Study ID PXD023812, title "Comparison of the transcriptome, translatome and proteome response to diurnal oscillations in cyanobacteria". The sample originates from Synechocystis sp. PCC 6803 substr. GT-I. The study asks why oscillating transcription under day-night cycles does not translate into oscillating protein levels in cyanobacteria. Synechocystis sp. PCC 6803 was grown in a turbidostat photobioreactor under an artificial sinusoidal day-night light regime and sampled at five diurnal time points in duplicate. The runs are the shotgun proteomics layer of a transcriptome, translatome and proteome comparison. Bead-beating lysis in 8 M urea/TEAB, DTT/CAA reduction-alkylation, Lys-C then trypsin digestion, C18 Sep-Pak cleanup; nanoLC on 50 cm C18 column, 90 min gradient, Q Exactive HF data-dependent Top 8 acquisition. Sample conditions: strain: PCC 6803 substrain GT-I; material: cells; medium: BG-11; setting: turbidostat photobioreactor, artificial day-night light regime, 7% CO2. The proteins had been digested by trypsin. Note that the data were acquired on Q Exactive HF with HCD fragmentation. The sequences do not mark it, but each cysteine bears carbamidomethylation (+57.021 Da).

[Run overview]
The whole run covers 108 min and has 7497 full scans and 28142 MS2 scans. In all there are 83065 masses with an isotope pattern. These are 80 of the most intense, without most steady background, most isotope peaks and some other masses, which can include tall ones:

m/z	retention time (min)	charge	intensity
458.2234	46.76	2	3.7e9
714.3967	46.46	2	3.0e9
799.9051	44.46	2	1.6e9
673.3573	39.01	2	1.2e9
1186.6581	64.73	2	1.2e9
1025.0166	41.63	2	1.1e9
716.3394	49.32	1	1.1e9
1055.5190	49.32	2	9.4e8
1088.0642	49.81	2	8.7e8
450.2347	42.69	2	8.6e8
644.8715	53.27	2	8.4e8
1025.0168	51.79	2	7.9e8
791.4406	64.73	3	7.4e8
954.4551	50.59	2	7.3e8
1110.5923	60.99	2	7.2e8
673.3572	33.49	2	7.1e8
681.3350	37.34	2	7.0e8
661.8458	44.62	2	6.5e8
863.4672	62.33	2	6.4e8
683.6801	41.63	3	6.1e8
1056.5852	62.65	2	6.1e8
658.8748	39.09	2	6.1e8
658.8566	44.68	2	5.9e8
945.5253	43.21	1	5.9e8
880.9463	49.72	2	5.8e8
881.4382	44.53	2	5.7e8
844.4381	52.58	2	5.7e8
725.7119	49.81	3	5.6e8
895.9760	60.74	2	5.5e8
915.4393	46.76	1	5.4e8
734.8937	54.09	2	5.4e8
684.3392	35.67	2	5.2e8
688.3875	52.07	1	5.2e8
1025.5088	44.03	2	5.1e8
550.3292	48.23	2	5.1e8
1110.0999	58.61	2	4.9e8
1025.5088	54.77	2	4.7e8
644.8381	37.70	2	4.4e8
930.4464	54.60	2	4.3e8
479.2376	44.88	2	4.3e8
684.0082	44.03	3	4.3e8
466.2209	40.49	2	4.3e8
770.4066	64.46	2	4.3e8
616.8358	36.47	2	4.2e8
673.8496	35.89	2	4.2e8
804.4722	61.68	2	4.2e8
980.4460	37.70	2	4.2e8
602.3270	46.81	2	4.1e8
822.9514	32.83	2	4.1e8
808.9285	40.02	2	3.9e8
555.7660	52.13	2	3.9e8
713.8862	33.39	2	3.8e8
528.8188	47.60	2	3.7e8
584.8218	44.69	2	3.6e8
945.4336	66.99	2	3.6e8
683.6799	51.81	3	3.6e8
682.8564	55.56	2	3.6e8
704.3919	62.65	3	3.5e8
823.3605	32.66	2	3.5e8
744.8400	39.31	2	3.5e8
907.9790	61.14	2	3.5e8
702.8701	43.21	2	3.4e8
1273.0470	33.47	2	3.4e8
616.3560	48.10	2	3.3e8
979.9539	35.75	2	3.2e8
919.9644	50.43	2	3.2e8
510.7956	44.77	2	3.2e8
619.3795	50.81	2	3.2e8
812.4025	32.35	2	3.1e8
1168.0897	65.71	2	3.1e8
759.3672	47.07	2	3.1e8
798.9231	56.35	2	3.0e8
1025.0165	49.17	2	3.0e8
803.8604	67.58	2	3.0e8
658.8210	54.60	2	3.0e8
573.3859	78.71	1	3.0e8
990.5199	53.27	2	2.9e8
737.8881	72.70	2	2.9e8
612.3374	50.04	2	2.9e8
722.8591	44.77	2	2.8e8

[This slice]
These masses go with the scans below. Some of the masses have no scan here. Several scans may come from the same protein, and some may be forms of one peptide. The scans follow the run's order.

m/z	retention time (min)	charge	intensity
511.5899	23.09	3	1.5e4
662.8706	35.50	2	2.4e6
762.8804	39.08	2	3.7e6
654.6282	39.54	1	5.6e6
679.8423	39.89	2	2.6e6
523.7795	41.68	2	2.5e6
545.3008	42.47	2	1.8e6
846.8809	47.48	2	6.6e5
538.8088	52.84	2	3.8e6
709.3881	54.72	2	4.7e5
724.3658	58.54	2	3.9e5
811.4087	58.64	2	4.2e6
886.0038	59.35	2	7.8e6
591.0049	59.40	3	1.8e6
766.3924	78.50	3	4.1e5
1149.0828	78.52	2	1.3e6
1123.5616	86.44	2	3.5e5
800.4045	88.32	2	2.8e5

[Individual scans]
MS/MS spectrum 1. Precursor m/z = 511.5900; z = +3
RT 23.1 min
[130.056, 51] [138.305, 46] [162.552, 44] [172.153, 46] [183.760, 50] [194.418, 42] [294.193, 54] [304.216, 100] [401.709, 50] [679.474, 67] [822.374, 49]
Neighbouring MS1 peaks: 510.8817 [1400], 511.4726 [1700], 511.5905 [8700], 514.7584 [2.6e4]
Explained peaks: none
Peptide call: no confident match

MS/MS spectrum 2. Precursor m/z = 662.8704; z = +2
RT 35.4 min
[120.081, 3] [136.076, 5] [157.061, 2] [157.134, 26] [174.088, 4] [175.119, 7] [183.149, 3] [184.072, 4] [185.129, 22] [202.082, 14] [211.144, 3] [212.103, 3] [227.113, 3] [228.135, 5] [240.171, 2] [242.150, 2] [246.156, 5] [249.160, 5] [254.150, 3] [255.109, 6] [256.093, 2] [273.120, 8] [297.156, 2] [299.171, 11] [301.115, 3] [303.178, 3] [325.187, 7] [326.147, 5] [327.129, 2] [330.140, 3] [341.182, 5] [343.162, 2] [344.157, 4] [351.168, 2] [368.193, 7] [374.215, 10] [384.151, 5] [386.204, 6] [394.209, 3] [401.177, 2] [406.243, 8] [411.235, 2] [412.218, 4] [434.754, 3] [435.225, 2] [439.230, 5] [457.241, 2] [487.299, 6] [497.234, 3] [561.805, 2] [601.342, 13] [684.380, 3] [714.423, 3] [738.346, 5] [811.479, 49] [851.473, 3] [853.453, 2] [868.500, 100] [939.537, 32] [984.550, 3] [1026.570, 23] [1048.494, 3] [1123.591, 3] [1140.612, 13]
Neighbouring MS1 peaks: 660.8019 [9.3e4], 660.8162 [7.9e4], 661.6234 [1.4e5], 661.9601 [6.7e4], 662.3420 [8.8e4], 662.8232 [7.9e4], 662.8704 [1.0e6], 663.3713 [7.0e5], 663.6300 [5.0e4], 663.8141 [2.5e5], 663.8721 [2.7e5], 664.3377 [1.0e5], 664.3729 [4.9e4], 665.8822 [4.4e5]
Explained peaks: 175.119 -> y1 +R, 246.156 -> y2 +A, 374.215 -> y3 +Q, 487.299 -> y4 +I, 601.342 -> y5 +N, 714.423 -> y6 +I, 811.479 -> y7 +P, 406.243 -> y7++, 868.500 -> y8 +G, 434.754 -> y8++, 939.537 -> y9 +A, 1026.570 -> y10 +S, 1140.612 -> y11 +N, 185.129 -> b2 +AL, 299.171 -> b3 +N, 386.204 -> b4 +S, 457.241 -> b5 +A, 851.473 -> y8-NH3, 1123.591 -> y11-NH3, 561.805 -> y11-H2O++, 368.193 -> b4-H2O, 439.230 -> b5-H2O, 497.234 -> b6-NH3, 157.134 -> a2, 174.088 -> int NS-CO, 183.149 -> int PI-CO, 184.072 -> int NS-H2O, 202.082 -> int NS, 211.144 -> int PI, 228.135 -> int LN, 242.150 -> int IQ, 255.109 -> int NSA-H2O, 273.120 -> int NSA, 325.187 -> int PIN, 330.140 -> int NSAG
Peptide call: ALNSAGPINIQAR 99%
Source protein: Slr1616 protein (slr1616, P72894)

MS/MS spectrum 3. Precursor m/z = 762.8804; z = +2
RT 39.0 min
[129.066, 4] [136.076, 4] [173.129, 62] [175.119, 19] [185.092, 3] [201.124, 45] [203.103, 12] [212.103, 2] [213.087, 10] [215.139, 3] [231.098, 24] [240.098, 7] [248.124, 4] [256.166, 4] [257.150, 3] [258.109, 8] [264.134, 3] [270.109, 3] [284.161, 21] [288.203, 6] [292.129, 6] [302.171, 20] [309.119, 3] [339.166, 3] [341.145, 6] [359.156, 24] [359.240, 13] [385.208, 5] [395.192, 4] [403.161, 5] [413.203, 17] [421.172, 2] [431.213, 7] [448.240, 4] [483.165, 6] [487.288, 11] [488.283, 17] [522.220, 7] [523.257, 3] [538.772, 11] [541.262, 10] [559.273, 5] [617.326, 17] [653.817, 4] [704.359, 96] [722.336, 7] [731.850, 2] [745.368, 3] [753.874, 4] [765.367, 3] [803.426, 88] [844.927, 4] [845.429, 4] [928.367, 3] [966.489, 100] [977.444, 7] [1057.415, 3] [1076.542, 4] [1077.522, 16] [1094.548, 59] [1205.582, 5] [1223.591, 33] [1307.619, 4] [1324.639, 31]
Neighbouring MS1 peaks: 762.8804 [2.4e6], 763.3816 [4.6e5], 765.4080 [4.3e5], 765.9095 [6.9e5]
Explained peaks: 175.119 -> y1 +R, 288.203 -> y2 +L, 359.240 -> y3 +A, 488.283 -> y4 +E, 617.326 -> y5 +E, 704.359 -> y6 +S, 803.426 -> y7 +V, 966.489 -> y8 +Y, 1094.548 -> y9 +Q, 1223.591 -> y10 +E, 1324.639 -> y11 +T, 201.124 -> b2 +SL, 302.171 -> b3 +T, 431.213 -> b4 +E, 559.273 -> b5 +Q, 722.336 -> b6 +Y, 1076.542 -> y9-H2O, 1077.522 -> y9-NH3, 538.772 -> y9-H2O++, 1205.582 -> y10-H2O, 1307.619 -> y11-NH3, 653.817 -> y11-H2O++, 284.161 -> b3-H2O, 413.203 -> b4-H2O, 541.262 -> b5-H2O, 173.129 -> a2, 753.874 -> prec-H2O++, 203.103 -> int TE-CO, 213.087 -> int TE-H2O, 215.139 -> int LT, 231.098 -> int TE, 240.098 -> int EQ-H2O, 258.109 -> int EQ, 264.134 -> int QY-CO, 292.129 -> int QY, 341.145 -> int TEQ-H2O, 359.156 -> int TEQ, 403.161 -> int EQY-H2O, 421.172 -> int EQY, 522.220 -> int TEQY, 136.076 -> immonium Y
Peptide call: SLTEQYVSEEALR 99%
Source protein: Slr1616 protein (slr1616, P72894)

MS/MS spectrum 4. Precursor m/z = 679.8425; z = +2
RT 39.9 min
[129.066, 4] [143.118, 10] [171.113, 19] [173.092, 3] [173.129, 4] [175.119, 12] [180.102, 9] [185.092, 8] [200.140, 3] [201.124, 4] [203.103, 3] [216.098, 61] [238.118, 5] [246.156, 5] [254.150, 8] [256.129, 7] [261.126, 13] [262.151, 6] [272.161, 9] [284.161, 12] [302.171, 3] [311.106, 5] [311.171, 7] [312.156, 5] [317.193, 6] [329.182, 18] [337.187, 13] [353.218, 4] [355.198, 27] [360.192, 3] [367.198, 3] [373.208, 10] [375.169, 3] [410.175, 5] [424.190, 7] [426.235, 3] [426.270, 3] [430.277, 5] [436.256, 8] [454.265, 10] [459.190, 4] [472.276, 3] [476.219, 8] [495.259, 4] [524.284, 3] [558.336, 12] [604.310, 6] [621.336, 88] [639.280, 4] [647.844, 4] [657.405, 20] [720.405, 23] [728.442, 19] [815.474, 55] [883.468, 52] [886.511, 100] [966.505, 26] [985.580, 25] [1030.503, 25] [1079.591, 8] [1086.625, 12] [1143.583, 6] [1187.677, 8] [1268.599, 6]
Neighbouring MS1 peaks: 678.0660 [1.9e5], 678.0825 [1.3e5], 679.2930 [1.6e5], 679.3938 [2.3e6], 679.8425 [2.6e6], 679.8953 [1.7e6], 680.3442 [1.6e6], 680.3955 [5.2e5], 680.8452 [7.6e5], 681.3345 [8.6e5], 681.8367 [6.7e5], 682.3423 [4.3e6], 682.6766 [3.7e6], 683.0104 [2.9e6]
Explained peaks: 175.119 -> y1 +R, 262.151 -> y2 +S, 524.284 -> y4 +YV, 621.336 -> y5 +P, 311.171 -> y5++, 720.405 -> y6 +V, 883.468 -> y7 +Y, 1030.503 -> y8 +M(+15.99), 1143.583 -> y9 +I, 216.098 -> b2 +TN, 329.182 -> b3 +I, 476.219 -> b4 +M(+15.99), 639.280 -> b5 +Y, 604.310 -> y5-NH3, 966.505 -> y8-CH4SO, 1079.591 -> y9-CH4SO, 312.156 -> b3-NH3, 459.190 -> b4-NH3, 647.844 -> prec-CH4SO++, 360.192 -> int YVP, 375.169 -> int NIM(+15.99), 410.175 -> int M(+15.99)YV, 424.190 -> int IM(+15.99)Y
Peptide call: TNIM(+15.99)YVPYVSR 99%
Source protein: NAD(P)H-quinone oxidoreductase subunit H (ndhH, P27724)
Likely also present: VATTVASAVQLAAR (2+, m/z 679.39): 171.113 -> b2, 246.156 -> y2, 272.161 -> b3, 317.193 -> y3, 373.208 -> b4, 430.277 -> y4, 472.276 -> b5, 558.336 -> y5, 657.405 -> y6, 728.442 -> y7, 815.474 -> y8, 886.511 -> y9, 985.580 -> y10, 1086.625 -> y11, 1187.677 -> y12

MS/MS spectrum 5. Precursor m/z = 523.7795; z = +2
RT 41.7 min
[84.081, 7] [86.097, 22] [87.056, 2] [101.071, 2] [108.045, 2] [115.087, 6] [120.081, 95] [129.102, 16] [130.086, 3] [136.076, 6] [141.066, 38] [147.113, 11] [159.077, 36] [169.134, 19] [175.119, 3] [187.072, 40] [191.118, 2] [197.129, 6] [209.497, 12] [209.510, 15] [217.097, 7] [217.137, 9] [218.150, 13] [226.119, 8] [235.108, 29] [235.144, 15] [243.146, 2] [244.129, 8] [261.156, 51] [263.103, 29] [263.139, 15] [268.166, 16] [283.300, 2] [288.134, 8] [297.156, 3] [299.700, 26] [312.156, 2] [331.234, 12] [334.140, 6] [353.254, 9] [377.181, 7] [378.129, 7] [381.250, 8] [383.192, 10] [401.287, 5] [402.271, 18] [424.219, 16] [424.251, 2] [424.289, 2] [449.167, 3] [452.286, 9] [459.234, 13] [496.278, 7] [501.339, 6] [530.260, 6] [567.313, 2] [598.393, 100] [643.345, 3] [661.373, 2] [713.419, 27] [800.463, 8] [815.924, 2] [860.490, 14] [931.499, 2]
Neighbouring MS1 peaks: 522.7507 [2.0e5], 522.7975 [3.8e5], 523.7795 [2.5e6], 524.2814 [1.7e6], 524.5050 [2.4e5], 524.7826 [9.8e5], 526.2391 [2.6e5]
Explained peaks: 147.113 -> y1 +K, 218.150 -> y2 +A, 331.234 -> y3 +I, 402.271 -> y4 +A, 501.339 -> y5 +V, 598.393 -> y6 +P, 299.700 -> y6++, 713.419 -> y7 +D, 860.490 -> y8 +F, 187.072 -> b2 +AD, 334.140 -> b3 +F, 449.167 -> b4 +D, 129.102 -> y1-H2O, 130.086 -> y1-NH3, 159.077 -> a2, 169.134 -> int PV-CO, 197.129 -> int PV, 235.108 -> int DF-CO, 263.103 -> int DF, 268.166 -> int PVA, 312.156 -> int DPV, 378.129 -> int DFD, 381.250 -> int PVAI, 383.192 -> int DPVA, 452.286 -> int PVAIA, 84.081 -> immonium K-NH3, 86.097 -> immonium L/I, 120.081 -> immonium F
Peptide call: ADFDPVAIAK 99%
Source protein: Indole-3-glycerol phosphate synthase (trpC, Q55508)

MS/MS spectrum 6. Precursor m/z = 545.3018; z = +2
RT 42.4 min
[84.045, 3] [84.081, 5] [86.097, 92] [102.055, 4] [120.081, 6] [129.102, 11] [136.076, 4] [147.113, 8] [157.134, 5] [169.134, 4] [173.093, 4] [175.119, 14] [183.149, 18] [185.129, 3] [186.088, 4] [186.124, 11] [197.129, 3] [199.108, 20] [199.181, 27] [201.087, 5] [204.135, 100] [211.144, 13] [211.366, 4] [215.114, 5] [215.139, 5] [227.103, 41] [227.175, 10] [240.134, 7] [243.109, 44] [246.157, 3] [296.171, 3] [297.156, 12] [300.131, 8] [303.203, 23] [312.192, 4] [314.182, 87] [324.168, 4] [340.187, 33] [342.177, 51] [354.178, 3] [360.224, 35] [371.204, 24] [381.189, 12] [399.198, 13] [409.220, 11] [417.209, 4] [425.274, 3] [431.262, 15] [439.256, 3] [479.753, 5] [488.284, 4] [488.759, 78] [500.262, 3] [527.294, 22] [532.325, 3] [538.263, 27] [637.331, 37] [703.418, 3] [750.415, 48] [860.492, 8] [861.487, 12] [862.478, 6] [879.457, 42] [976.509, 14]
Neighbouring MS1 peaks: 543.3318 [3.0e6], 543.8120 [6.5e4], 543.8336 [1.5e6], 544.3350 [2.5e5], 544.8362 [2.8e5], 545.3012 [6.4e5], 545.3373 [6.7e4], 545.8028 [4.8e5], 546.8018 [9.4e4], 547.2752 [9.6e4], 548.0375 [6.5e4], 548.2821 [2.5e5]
Explained peaks: 175.119 -> y1 +R, 246.157 -> y2 +A, 409.220 -> y3 +Y, 538.263 -> y4 +E, 637.331 -> y5 +V, 750.415 -> y6 +L, 879.457 -> y7 +E, 976.509 -> y8 +P, 488.759 -> y8++, 211.144 -> b2 +LP, 340.187 -> b3 +E, 479.753 -> y8-H2O++, 183.149 -> a2, 312.192 -> a3, 439.256 -> int PELV, 84.045 -> immonium E-H2O, 86.097 -> immonium L/I, 102.055 -> immonium E, 136.076 -> immonium Y
Peptide call: LPELVEYAR 99%
Source protein: Riboflavin biosynthesis protein RibBA (ribBA, P74104)

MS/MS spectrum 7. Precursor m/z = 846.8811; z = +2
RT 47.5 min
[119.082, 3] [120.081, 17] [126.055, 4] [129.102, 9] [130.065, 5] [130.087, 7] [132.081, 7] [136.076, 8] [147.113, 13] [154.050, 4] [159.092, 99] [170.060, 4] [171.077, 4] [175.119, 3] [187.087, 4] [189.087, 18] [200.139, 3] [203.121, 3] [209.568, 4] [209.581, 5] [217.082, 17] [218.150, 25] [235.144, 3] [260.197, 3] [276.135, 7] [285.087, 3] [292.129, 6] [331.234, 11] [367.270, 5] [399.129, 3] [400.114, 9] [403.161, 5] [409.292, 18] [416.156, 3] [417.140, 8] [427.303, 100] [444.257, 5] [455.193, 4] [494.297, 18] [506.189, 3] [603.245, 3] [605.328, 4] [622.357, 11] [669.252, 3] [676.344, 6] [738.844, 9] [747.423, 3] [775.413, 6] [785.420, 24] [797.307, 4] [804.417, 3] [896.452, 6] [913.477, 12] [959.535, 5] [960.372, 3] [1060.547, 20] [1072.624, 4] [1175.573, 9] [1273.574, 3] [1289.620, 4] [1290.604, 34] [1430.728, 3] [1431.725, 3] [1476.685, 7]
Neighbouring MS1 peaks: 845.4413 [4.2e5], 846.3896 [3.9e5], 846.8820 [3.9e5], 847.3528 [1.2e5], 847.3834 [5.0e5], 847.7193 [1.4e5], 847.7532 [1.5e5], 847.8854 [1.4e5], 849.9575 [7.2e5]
Explained peaks: 147.113 -> y1 +K, 218.150 -> y2 +A, 331.234 -> y3 +I, 494.297 -> y4 +Y, 622.357 -> y5 +Q, 785.420 -> y6 +Y, 913.477 -> y7 +Q, 1060.547 -> y8 +F, 1175.573 -> y9 +D, 1290.604 -> y10 +N(+0.98), 1476.685 -> y11 +W, 738.844 -> y11++, 217.082 -> b2 +SE, 403.161 -> b3 +W, 129.102 -> y1-H2O, 130.087 -> y1-NH3, 200.139 -> y2-H2O, 605.328 -> y5-NH3, 896.452 -> y7-NH3, 1273.574 -> y10-NH3, 189.087 -> a2, 276.135 -> int FQ, 292.129 -> int QY, 417.140 -> int WN(+0.98)D, 455.193 -> int YQY, 506.189 -> int N(+0.98)DFQ, 120.081 -> immonium F, 136.076 -> immonium Y, 159.092 -> immonium W
Peptide call: SEWN(+0.98)DFQYQYIAK 99%
Source protein: NAD(P)H-quinone oxidoreductase subunit H (ndhH, P27724)

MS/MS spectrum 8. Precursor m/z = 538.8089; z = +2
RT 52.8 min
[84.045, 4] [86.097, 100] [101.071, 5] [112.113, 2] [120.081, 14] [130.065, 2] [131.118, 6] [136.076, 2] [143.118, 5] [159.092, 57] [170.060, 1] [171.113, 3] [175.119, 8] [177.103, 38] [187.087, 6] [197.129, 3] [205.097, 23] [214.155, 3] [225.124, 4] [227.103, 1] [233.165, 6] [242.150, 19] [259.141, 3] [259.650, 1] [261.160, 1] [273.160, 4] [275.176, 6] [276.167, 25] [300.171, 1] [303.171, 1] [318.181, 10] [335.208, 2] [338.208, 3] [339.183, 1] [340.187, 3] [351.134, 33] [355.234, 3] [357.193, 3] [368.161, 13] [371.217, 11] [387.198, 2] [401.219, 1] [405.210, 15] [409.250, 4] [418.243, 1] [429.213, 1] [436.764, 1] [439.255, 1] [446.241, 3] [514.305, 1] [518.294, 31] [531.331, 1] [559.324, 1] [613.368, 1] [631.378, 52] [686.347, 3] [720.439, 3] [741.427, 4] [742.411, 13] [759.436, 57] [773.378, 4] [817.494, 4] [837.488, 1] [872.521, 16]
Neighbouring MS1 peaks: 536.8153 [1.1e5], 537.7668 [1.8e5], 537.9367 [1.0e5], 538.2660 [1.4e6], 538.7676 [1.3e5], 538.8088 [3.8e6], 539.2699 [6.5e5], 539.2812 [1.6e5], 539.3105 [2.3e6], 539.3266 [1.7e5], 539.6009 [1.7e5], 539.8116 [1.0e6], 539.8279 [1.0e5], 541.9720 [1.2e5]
Explained peaks: 175.119 -> y1 +R, 276.167 -> y2 +T, 405.210 -> y3 +E, 518.294 -> y4 +L, 259.650 -> y4++, 631.378 -> y5 +L, 759.436 -> y6 +Q, 872.521 -> y7 +I, 436.764 -> y7++, 205.097 -> b2 +GF, 318.181 -> b3 +I, 446.241 -> b4 +Q, 559.324 -> b5 +L, 259.141 -> y2-NH3, 387.198 -> y3-H2O, 613.368 -> y5-H2O, 741.427 -> y6-H2O, 742.411 -> y6-NH3, 371.217 -> y6-H2O++, 187.087 -> b2-H2O, 300.171 -> b3-H2O, 429.213 -> b4-NH3, 177.103 -> a2, 418.243 -> a4, 531.331 -> a5, 214.155 -> int IQ-CO, 233.165 -> int FI-CO, 242.150 -> int IQ, 261.160 -> int FI, 355.234 -> int IQL, 84.045 -> immonium E-H2O, 86.097 -> immonium L/I, 101.071 -> immonium Q, 120.081 -> immonium F
Peptide call: GFIQLLETR 99%
Source protein: Uncharacterized protein sll0936 (sll0936, P72861)

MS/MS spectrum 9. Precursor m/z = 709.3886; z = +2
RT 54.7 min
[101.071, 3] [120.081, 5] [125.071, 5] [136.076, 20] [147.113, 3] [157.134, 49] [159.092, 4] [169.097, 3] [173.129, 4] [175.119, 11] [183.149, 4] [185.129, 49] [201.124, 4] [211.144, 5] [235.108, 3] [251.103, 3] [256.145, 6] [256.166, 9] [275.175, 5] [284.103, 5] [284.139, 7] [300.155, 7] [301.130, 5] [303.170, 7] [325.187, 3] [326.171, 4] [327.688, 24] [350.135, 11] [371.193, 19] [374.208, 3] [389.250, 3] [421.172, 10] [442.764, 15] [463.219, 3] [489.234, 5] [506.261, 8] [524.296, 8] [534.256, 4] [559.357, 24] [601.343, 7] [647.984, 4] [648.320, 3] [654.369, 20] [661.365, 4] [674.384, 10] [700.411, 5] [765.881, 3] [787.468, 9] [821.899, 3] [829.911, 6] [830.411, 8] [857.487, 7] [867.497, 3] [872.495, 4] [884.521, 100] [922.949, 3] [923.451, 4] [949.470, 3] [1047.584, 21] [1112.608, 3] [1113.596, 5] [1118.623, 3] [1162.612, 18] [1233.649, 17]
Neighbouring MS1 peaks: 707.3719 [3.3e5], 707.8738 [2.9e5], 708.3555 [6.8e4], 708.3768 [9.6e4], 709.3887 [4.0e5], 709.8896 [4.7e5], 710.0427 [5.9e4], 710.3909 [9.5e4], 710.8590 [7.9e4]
Explained peaks: 175.119 -> y1 +R, 389.250 -> y3 +TL, 559.357 -> y5 +GL, 674.384 -> y6 +D, 787.468 -> y7 +L, 884.521 -> y8 +P, 442.764 -> y8++, 1047.584 -> y9 +Y, 524.296 -> y9++, 1162.612 -> y10 +D, 1233.649 -> y11 +A, 185.129 -> b2 +AL, 256.166 -> b3 +A, 371.193 -> b4 +D, 534.256 -> b5 +Y, 867.497 -> y8-NH3, 157.134 -> a2, 506.261 -> a5, 183.149 -> int PL-CO, 211.144 -> int PL, 300.155 -> int LAD, 326.171 -> int PLD, 350.135 -> int ADY, 374.208 -> int YPL, 463.219 -> int LADY, 489.234 -> int DYPL, 136.076 -> immonium Y
Peptide call: ALADYPLDGLTLR 99%
Source protein: Alpha-mannosidase (ams1, Q55528)

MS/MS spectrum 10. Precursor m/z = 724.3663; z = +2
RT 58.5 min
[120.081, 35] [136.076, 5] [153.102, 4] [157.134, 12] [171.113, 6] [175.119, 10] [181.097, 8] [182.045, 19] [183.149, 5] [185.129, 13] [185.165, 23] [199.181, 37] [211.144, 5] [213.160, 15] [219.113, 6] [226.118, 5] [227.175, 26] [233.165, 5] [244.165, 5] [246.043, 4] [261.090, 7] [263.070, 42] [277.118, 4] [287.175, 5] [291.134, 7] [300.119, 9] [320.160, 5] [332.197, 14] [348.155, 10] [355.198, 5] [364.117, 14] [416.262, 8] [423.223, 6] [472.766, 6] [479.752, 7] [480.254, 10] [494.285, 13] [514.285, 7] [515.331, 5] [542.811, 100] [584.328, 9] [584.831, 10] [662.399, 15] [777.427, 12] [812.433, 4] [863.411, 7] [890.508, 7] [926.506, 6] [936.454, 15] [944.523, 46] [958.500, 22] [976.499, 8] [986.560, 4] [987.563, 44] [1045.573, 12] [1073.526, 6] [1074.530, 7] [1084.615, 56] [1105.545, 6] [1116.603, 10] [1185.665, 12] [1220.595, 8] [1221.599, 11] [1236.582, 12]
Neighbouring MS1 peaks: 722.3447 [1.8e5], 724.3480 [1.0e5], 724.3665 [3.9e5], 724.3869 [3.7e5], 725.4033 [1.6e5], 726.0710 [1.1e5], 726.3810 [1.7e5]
Explained peaks: 175.119 -> y1 +R, 416.262 -> y4 +GAL, 515.331 -> y5 +V, 662.399 -> y6 +F, 777.427 -> y7 +D, 890.508 -> y8 +L, 987.563 -> y9 +P, 494.285 -> y9++, 1084.615 -> y10 +P, 542.811 -> y10++, 1185.665 -> y11 +T, 263.070 -> b2 +DM(+15.99), 364.117 -> b3 +T, 584.328 -> y11-H2O++, 300.119 -> b3-CH4SO, 157.134 -> int AL-CO, 183.149 -> int PL-CO, 185.129 -> int AL, 211.144 -> int PL, 423.223 -> int PPLD, 120.081 -> immonium F, 584.831 -> y11-H2O++ M+1
Peptide call: DM(+15.99)TPPLDFVGALR 99%
Source protein: Indole-3-glycerol phosphate synthase (trpC, Q55508)

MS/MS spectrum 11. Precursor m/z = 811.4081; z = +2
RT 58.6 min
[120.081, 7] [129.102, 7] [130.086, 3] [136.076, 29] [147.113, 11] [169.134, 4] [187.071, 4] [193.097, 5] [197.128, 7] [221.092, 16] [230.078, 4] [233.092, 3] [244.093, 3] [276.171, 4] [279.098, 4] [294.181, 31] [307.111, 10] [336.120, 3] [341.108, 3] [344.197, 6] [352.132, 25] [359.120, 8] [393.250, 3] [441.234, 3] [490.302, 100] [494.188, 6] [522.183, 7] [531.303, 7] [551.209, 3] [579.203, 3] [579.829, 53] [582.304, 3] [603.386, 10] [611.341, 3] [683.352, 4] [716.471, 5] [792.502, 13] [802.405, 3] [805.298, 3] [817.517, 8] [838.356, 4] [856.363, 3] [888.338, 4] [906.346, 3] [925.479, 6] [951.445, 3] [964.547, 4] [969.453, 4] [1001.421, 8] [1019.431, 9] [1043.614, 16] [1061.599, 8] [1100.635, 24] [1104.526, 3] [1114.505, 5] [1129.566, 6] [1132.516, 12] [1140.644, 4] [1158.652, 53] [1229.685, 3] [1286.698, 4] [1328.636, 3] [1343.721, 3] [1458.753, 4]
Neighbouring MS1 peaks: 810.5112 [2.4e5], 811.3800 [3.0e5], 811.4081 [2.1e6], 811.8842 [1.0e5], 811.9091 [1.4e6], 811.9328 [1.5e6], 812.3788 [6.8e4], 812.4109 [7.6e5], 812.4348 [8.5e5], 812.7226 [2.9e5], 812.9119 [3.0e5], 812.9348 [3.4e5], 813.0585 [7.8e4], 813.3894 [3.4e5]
Explained peaks: 147.113 -> y1 +K, 294.181 -> y2 +F, 393.250 -> y3 +V, 490.302 -> y4 +P, 603.386 -> y5 +I, 716.471 -> y6 +L, 817.517 -> y7 +T, 1043.614 -> y9 +PE, 1100.635 -> y10 +G, 1229.685 -> y11 +E, 1286.698 -> y12 +G, 1343.721 -> y13 +G, 1458.753 -> y14 +N(+0.98), 279.098 -> b2 +YN(+0.98), 336.120 -> b3 +G, 522.183 -> b5 +GE, 579.203 -> b6 +G, 805.298 -> b8 +PE, 906.346 -> b9 +T, 1019.431 -> b10 +L, 1132.516 -> b11 +I, 1328.636 -> b13 +PV, 129.102 -> y1-H2O, 130.086 -> y1-NH3, 276.171 -> y2-H2O, 888.338 -> b9-H2O, 1001.421 -> b10-H2O, 1114.505 -> b11-H2O, 494.188 -> a5, 551.209 -> a6, 1104.526 -> a11, 802.405 -> prec-H2O++, 169.134 -> int PV-CO, 187.071 -> int GE, 197.128 -> int PV, 230.078 -> int N(+0.98)GG, 244.093 -> int GGE, 344.197 -> int PVF, 359.120 -> int N(+0.98)GGE, 441.234 -> int PETL, 120.081 -> immonium F, 136.076 -> immonium Y
Peptide call: YN(+0.98)GGEGPETLIPVFK 99%
Source protein: Sll1979 protein (sll1979, P73921)

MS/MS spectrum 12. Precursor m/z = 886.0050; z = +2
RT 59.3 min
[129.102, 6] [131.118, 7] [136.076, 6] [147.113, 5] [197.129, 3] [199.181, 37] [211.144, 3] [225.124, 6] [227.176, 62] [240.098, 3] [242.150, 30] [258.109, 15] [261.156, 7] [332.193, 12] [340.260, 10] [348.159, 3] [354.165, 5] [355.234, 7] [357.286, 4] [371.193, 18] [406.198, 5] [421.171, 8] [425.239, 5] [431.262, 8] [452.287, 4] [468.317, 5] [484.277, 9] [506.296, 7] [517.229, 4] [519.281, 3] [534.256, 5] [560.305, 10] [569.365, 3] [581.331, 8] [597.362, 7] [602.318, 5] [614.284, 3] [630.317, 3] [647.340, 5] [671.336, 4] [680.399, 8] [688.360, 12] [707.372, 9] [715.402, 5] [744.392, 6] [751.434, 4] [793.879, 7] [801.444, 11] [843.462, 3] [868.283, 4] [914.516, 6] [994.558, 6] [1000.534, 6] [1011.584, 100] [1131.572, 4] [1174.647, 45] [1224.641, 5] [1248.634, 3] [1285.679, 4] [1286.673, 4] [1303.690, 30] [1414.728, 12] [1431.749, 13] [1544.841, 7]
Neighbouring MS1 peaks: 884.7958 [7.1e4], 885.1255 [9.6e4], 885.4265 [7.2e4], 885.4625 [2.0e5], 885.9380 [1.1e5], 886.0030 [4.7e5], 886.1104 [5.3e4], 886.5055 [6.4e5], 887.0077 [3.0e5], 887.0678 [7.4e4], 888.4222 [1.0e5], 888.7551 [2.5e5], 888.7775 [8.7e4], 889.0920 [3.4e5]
Explained peaks: 147.113 -> y1 +K, 261.156 -> y2 +N, 332.193 -> y3 +A, 431.262 -> y4 +V, 560.305 -> y5 +E, 688.360 -> y6 +Q, 801.444 -> y7 +L, 1011.584 -> y9 +PL, 506.296 -> y9++, 1174.647 -> y10 +Y, 1303.690 -> y11 +E, 1431.749 -> y12 +Q, 1544.841 -> y13 +L, 227.176 -> b2 +LL, 340.260 -> b3 +L, 468.317 -> b4 +Q, 597.362 -> b5 +E, 129.102 -> y1-H2O, 671.336 -> y6-NH3, 994.558 -> y9-NH3, 1285.679 -> y11-H2O, 1286.673 -> y11-NH3, 1414.728 -> y12-NH3, 707.372 -> y12-H2O++, 199.181 -> a2, 569.365 -> a5, 211.144 -> int PL, 240.098 -> int QE-H2O, 242.150 -> int LQ, 258.109 -> int QE, 355.234 -> int LLQ, 371.193 -> int LQE, 421.171 -> int QEY, 452.287 -> int PLLQ, 484.277 -> int LLQE, 534.256 -> int LQEY, 581.331 -> int PLLQE, 680.399 -> int PLLQEV, 136.076 -> immonium Y
Peptide call: LLLQEYPLLQEVANK 99%
Source protein: Low-affinity Na(+)/H(+) antiporter NhaS1 (nhaS1, P73863)

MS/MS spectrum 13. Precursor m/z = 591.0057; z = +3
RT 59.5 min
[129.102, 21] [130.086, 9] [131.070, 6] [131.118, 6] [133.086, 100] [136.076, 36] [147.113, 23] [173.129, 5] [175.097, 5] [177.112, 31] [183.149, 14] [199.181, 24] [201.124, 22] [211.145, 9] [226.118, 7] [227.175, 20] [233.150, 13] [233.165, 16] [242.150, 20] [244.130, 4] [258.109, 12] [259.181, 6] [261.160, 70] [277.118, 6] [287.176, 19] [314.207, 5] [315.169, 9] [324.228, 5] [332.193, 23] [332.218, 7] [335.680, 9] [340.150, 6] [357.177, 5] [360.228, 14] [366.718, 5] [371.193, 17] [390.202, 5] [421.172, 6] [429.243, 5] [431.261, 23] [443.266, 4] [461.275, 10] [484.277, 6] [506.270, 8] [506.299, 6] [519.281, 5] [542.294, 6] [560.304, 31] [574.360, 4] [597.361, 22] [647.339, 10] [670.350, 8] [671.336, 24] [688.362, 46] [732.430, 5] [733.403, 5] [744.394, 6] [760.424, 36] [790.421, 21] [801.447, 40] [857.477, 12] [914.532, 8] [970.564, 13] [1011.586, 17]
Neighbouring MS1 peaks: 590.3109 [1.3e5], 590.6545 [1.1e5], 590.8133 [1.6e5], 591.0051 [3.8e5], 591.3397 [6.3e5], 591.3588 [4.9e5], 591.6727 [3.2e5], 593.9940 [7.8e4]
Same neutral mass as scan 12, in a different charge state and at about the same time. The peaks in common include scan 12's y1, y3, y4, y5, y6, y7, y9 and y9++.
Explained peaks: 147.113 -> y1 +K, 332.193 -> y3 +AN, 431.261 -> y4 +V, 560.304 -> y5 +E, 688.362 -> y6 +Q, 801.447 -> y7 +L, 914.532 -> y8 +L, 1011.586 -> y9 +P, 506.299 -> y9++, 227.175 -> b2 +LL, 597.361 -> b5 +LQE, 760.424 -> b6 +Y, 857.477 -> b7 +P, 970.564 -> b8 +L, 129.102 -> y1-H2O, 130.086 -> y1-NH3, 244.130 -> y2-NH3, 315.169 -> y3-NH3, 542.294 -> y5-H2O, 670.350 -> y6-H2O, 671.336 -> y6-NH3, 335.680 -> y6-H2O++, 199.181 -> a2, 732.430 -> a6, 183.149 -> int PL-CO, 211.145 -> int PL, 242.150 -> int LQ, 258.109 -> int QE, 324.228 -> int PLL, 357.177 -> int QEV, 371.193 -> int LQE, 421.172 -> int QEY, 484.277 -> int LLQE, 136.076 -> immonium Y
Peptide call: LLLQEYPLLQEVANK 99%
Source protein: Low-affinity Na(+)/H(+) antiporter NhaS1 (nhaS1, P73863)

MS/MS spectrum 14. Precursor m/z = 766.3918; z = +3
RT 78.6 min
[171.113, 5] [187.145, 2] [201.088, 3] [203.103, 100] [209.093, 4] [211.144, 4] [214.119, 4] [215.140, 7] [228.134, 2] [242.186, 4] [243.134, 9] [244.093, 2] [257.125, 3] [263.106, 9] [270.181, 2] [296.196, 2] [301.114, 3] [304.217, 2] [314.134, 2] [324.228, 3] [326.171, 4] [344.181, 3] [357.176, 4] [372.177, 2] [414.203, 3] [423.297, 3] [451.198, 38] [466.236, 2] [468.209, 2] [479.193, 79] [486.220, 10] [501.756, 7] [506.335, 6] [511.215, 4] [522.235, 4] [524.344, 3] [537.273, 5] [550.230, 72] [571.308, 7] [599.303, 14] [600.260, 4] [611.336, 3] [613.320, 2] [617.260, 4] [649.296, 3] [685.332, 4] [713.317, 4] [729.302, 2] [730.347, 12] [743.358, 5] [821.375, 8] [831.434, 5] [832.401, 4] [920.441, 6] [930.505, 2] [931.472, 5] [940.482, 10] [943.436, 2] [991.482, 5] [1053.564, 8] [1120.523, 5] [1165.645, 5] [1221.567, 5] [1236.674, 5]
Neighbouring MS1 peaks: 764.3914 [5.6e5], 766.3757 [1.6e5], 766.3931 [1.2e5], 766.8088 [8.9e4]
Explained peaks: 203.103 -> y2 +PS, 243.134 -> b2 +LE, 372.177 -> b3 +E, 486.220 -> b4 +N, 599.303 -> b5 +I, 730.347 -> b6 +M, 940.482 -> b8 +PL, 1053.564 -> b9 +L, 314.134 -> y3-H2O, 468.209 -> b4-H2O, 713.317 -> b6-NH3, 215.140 -> a2, 344.181 -> a3, 571.308 -> a5, 301.114 -> int GEN, 324.228 -> int PLL, 357.176 -> int ENI, 423.297 -> int PLLV, 524.344 -> int PLLVT
Peptide call: LEENIMPLLVTLEGENVAEPS 90%
Source protein: Low-affinity Na(+)/H(+) antiporter NhaS1 (nhaS1, P73863)

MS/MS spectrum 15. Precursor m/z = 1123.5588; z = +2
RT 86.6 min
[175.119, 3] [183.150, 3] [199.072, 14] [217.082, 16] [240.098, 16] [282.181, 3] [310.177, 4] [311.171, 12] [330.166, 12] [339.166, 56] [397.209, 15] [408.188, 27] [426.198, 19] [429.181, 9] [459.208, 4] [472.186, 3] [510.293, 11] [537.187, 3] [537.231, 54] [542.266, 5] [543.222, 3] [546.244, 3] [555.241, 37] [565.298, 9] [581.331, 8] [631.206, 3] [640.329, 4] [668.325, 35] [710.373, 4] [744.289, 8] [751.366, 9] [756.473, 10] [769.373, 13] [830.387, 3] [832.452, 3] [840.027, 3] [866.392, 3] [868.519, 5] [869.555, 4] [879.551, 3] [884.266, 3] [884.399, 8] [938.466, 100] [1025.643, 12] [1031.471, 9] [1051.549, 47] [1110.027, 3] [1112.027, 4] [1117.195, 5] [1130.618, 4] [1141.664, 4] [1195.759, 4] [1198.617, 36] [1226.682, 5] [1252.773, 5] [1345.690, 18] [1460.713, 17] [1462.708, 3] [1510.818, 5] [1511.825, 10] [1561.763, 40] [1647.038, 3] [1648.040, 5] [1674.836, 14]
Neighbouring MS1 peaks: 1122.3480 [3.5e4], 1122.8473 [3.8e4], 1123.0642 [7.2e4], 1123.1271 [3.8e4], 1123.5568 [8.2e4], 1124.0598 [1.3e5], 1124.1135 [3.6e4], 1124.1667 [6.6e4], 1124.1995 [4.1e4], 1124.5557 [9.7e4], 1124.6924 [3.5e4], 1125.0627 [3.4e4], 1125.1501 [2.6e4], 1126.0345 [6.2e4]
Explained peaks: 310.177 -> y2 +YK, 397.209 -> y3 +S, 510.293 -> y4 +L, 581.331 -> y5 +A, 710.373 -> y6 +E, 938.466 -> y8 +PM, 1051.549 -> y9 +L, 1198.617 -> y10 +F, 1345.690 -> y11 +F, 1460.713 -> y12 +D, 1561.763 -> y13 +T, 1674.836 -> y14 +I, 240.098 -> b2-NH3, 339.166 -> b3-NH3, 426.198 -> b4-NH3, 555.241 -> b5-NH3, 668.325 -> b6-NH3, 769.373 -> b7-NH3, 884.399 -> b8-NH3, 1031.471 -> b9-NH3, 199.072 -> int SE-H2O, 217.082 -> int SE, 330.166 -> int SEI, 429.181 -> int PMEA, 459.208 -> int EITD, 542.266 -> int PMEAL
Peptide call: QQVSEITDFFLPMEALSYK 99%
Source protein: Uncharacterized protein sll0936 (sll0936, P72861)

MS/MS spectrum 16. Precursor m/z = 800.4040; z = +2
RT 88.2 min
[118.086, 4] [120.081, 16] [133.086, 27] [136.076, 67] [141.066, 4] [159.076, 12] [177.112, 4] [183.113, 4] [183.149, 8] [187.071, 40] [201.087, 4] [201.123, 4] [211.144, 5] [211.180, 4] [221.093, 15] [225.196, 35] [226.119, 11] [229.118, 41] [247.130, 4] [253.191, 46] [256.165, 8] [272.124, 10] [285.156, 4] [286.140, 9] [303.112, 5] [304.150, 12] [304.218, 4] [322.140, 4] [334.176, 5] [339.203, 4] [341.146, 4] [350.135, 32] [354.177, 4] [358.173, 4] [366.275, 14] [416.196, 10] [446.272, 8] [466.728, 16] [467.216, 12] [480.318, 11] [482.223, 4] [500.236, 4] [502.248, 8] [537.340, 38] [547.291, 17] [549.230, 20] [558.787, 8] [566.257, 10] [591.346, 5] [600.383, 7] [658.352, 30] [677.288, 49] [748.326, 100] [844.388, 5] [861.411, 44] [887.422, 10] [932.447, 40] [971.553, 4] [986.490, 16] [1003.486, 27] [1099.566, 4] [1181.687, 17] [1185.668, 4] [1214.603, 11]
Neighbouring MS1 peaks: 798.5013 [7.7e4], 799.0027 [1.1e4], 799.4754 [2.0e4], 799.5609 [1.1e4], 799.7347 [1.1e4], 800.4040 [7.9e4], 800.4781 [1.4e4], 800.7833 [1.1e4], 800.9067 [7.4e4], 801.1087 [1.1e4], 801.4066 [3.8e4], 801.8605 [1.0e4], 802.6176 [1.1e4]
Explained peaks: 118.086 -> y1 +V, 247.130 -> y2 +E, 304.150 -> y3 +G, 467.216 -> y4 +Y, 226.119 -> b2 +QP, 341.146 -> b3 +D, 566.257 -> b5 +PQ, 229.118 -> y2-H2O, 286.140 -> y3-H2O, 549.230 -> b5-NH3, 677.288 -> b6-NH3, 748.326 -> b7-NH3, 861.411 -> b8-NH3, 932.447 -> b9-NH3, 1003.486 -> b10-NH3, 159.076 -> int GE-CO, 187.071 -> int GE, 221.093 -> int YG, 256.165 -> int AIA, 334.176 -> int LYG, 350.135 -> int YGE, 354.177 -> int PQQ, 136.076 -> immonium Y
Peptide call: QPDPQQAIAALYGEV 99%
Source protein: Indole-3-glycerol phosphate synthase (trpC, Q55508)

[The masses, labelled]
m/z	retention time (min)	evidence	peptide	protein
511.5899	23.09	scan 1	unknown	-
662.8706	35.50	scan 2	ALNSAGPINIQAR	Slr1616 protein (P72894)
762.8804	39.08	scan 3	SLTEQYVSEEALR	Slr1616 protein (P72894)
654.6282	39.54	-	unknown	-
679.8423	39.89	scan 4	TNIM(+15.99)YVPYVSR	ndhH
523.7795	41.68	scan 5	ADFDPVAIAK	trpC
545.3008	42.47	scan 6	LPELVEYAR	ribBA
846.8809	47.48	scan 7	SEWN(+0.98)DFQYQYIAK	ndhH
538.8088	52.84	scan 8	GFIQLLETR	sll0936
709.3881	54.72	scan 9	ALADYPLDGLTLR	ams1
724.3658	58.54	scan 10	DM(+15.99)TPPLDFVGALR	trpC
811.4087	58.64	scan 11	YN(+0.98)GGEGPETLIPVFK	Sll1979 protein (P73921)
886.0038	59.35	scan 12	LLLQEYPLLQEVANK	nhaS1
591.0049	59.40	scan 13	LLLQEYPLLQEVANK	nhaS1
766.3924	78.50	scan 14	LEENIMPLLVTLEGENVAEPS	nhaS1
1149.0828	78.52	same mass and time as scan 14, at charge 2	LEENIMPLLVTLEGENVAEPS	nhaS1
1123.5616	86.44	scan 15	QQVSEITDFFLPMEALSYK	sll0936
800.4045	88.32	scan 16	QPDPQQAIAALYGEV	trpC

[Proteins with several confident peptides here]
- Scans 2 and 3: 2 peptides of Slr1616 protein (slr1616, P72894). These scans cover residues 261-273 and 329-341 of its 341 residues.
- Scans 4 and 7: 2 peptides of NAD(P)H-quinone oxidoreductase subunit H (ndhH, P27724). These scans cover residues 59-69 and 302-314 of its 394 residues.
- Scans 5, 10 and 16: 3 peptides of Indole-3-glycerol phosphate synthase (trpC, Q55508). These scans cover residues 61-73, 97-106 and 281-295 of its 295 residues.
- Scans 8 and 15: 2 peptides of Uncharacterized protein sll0936 (sll0936, P72861). These scans cover residues 7-15 and 340-358 of its 501 residues.
- Scans 12, 13 and 14: 2 peptides of Low-affinity Na(+)/H(+) antiporter NhaS1 (nhaS1, P73863). These scans cover residues 470-484 and 507-527 of its 527 residues.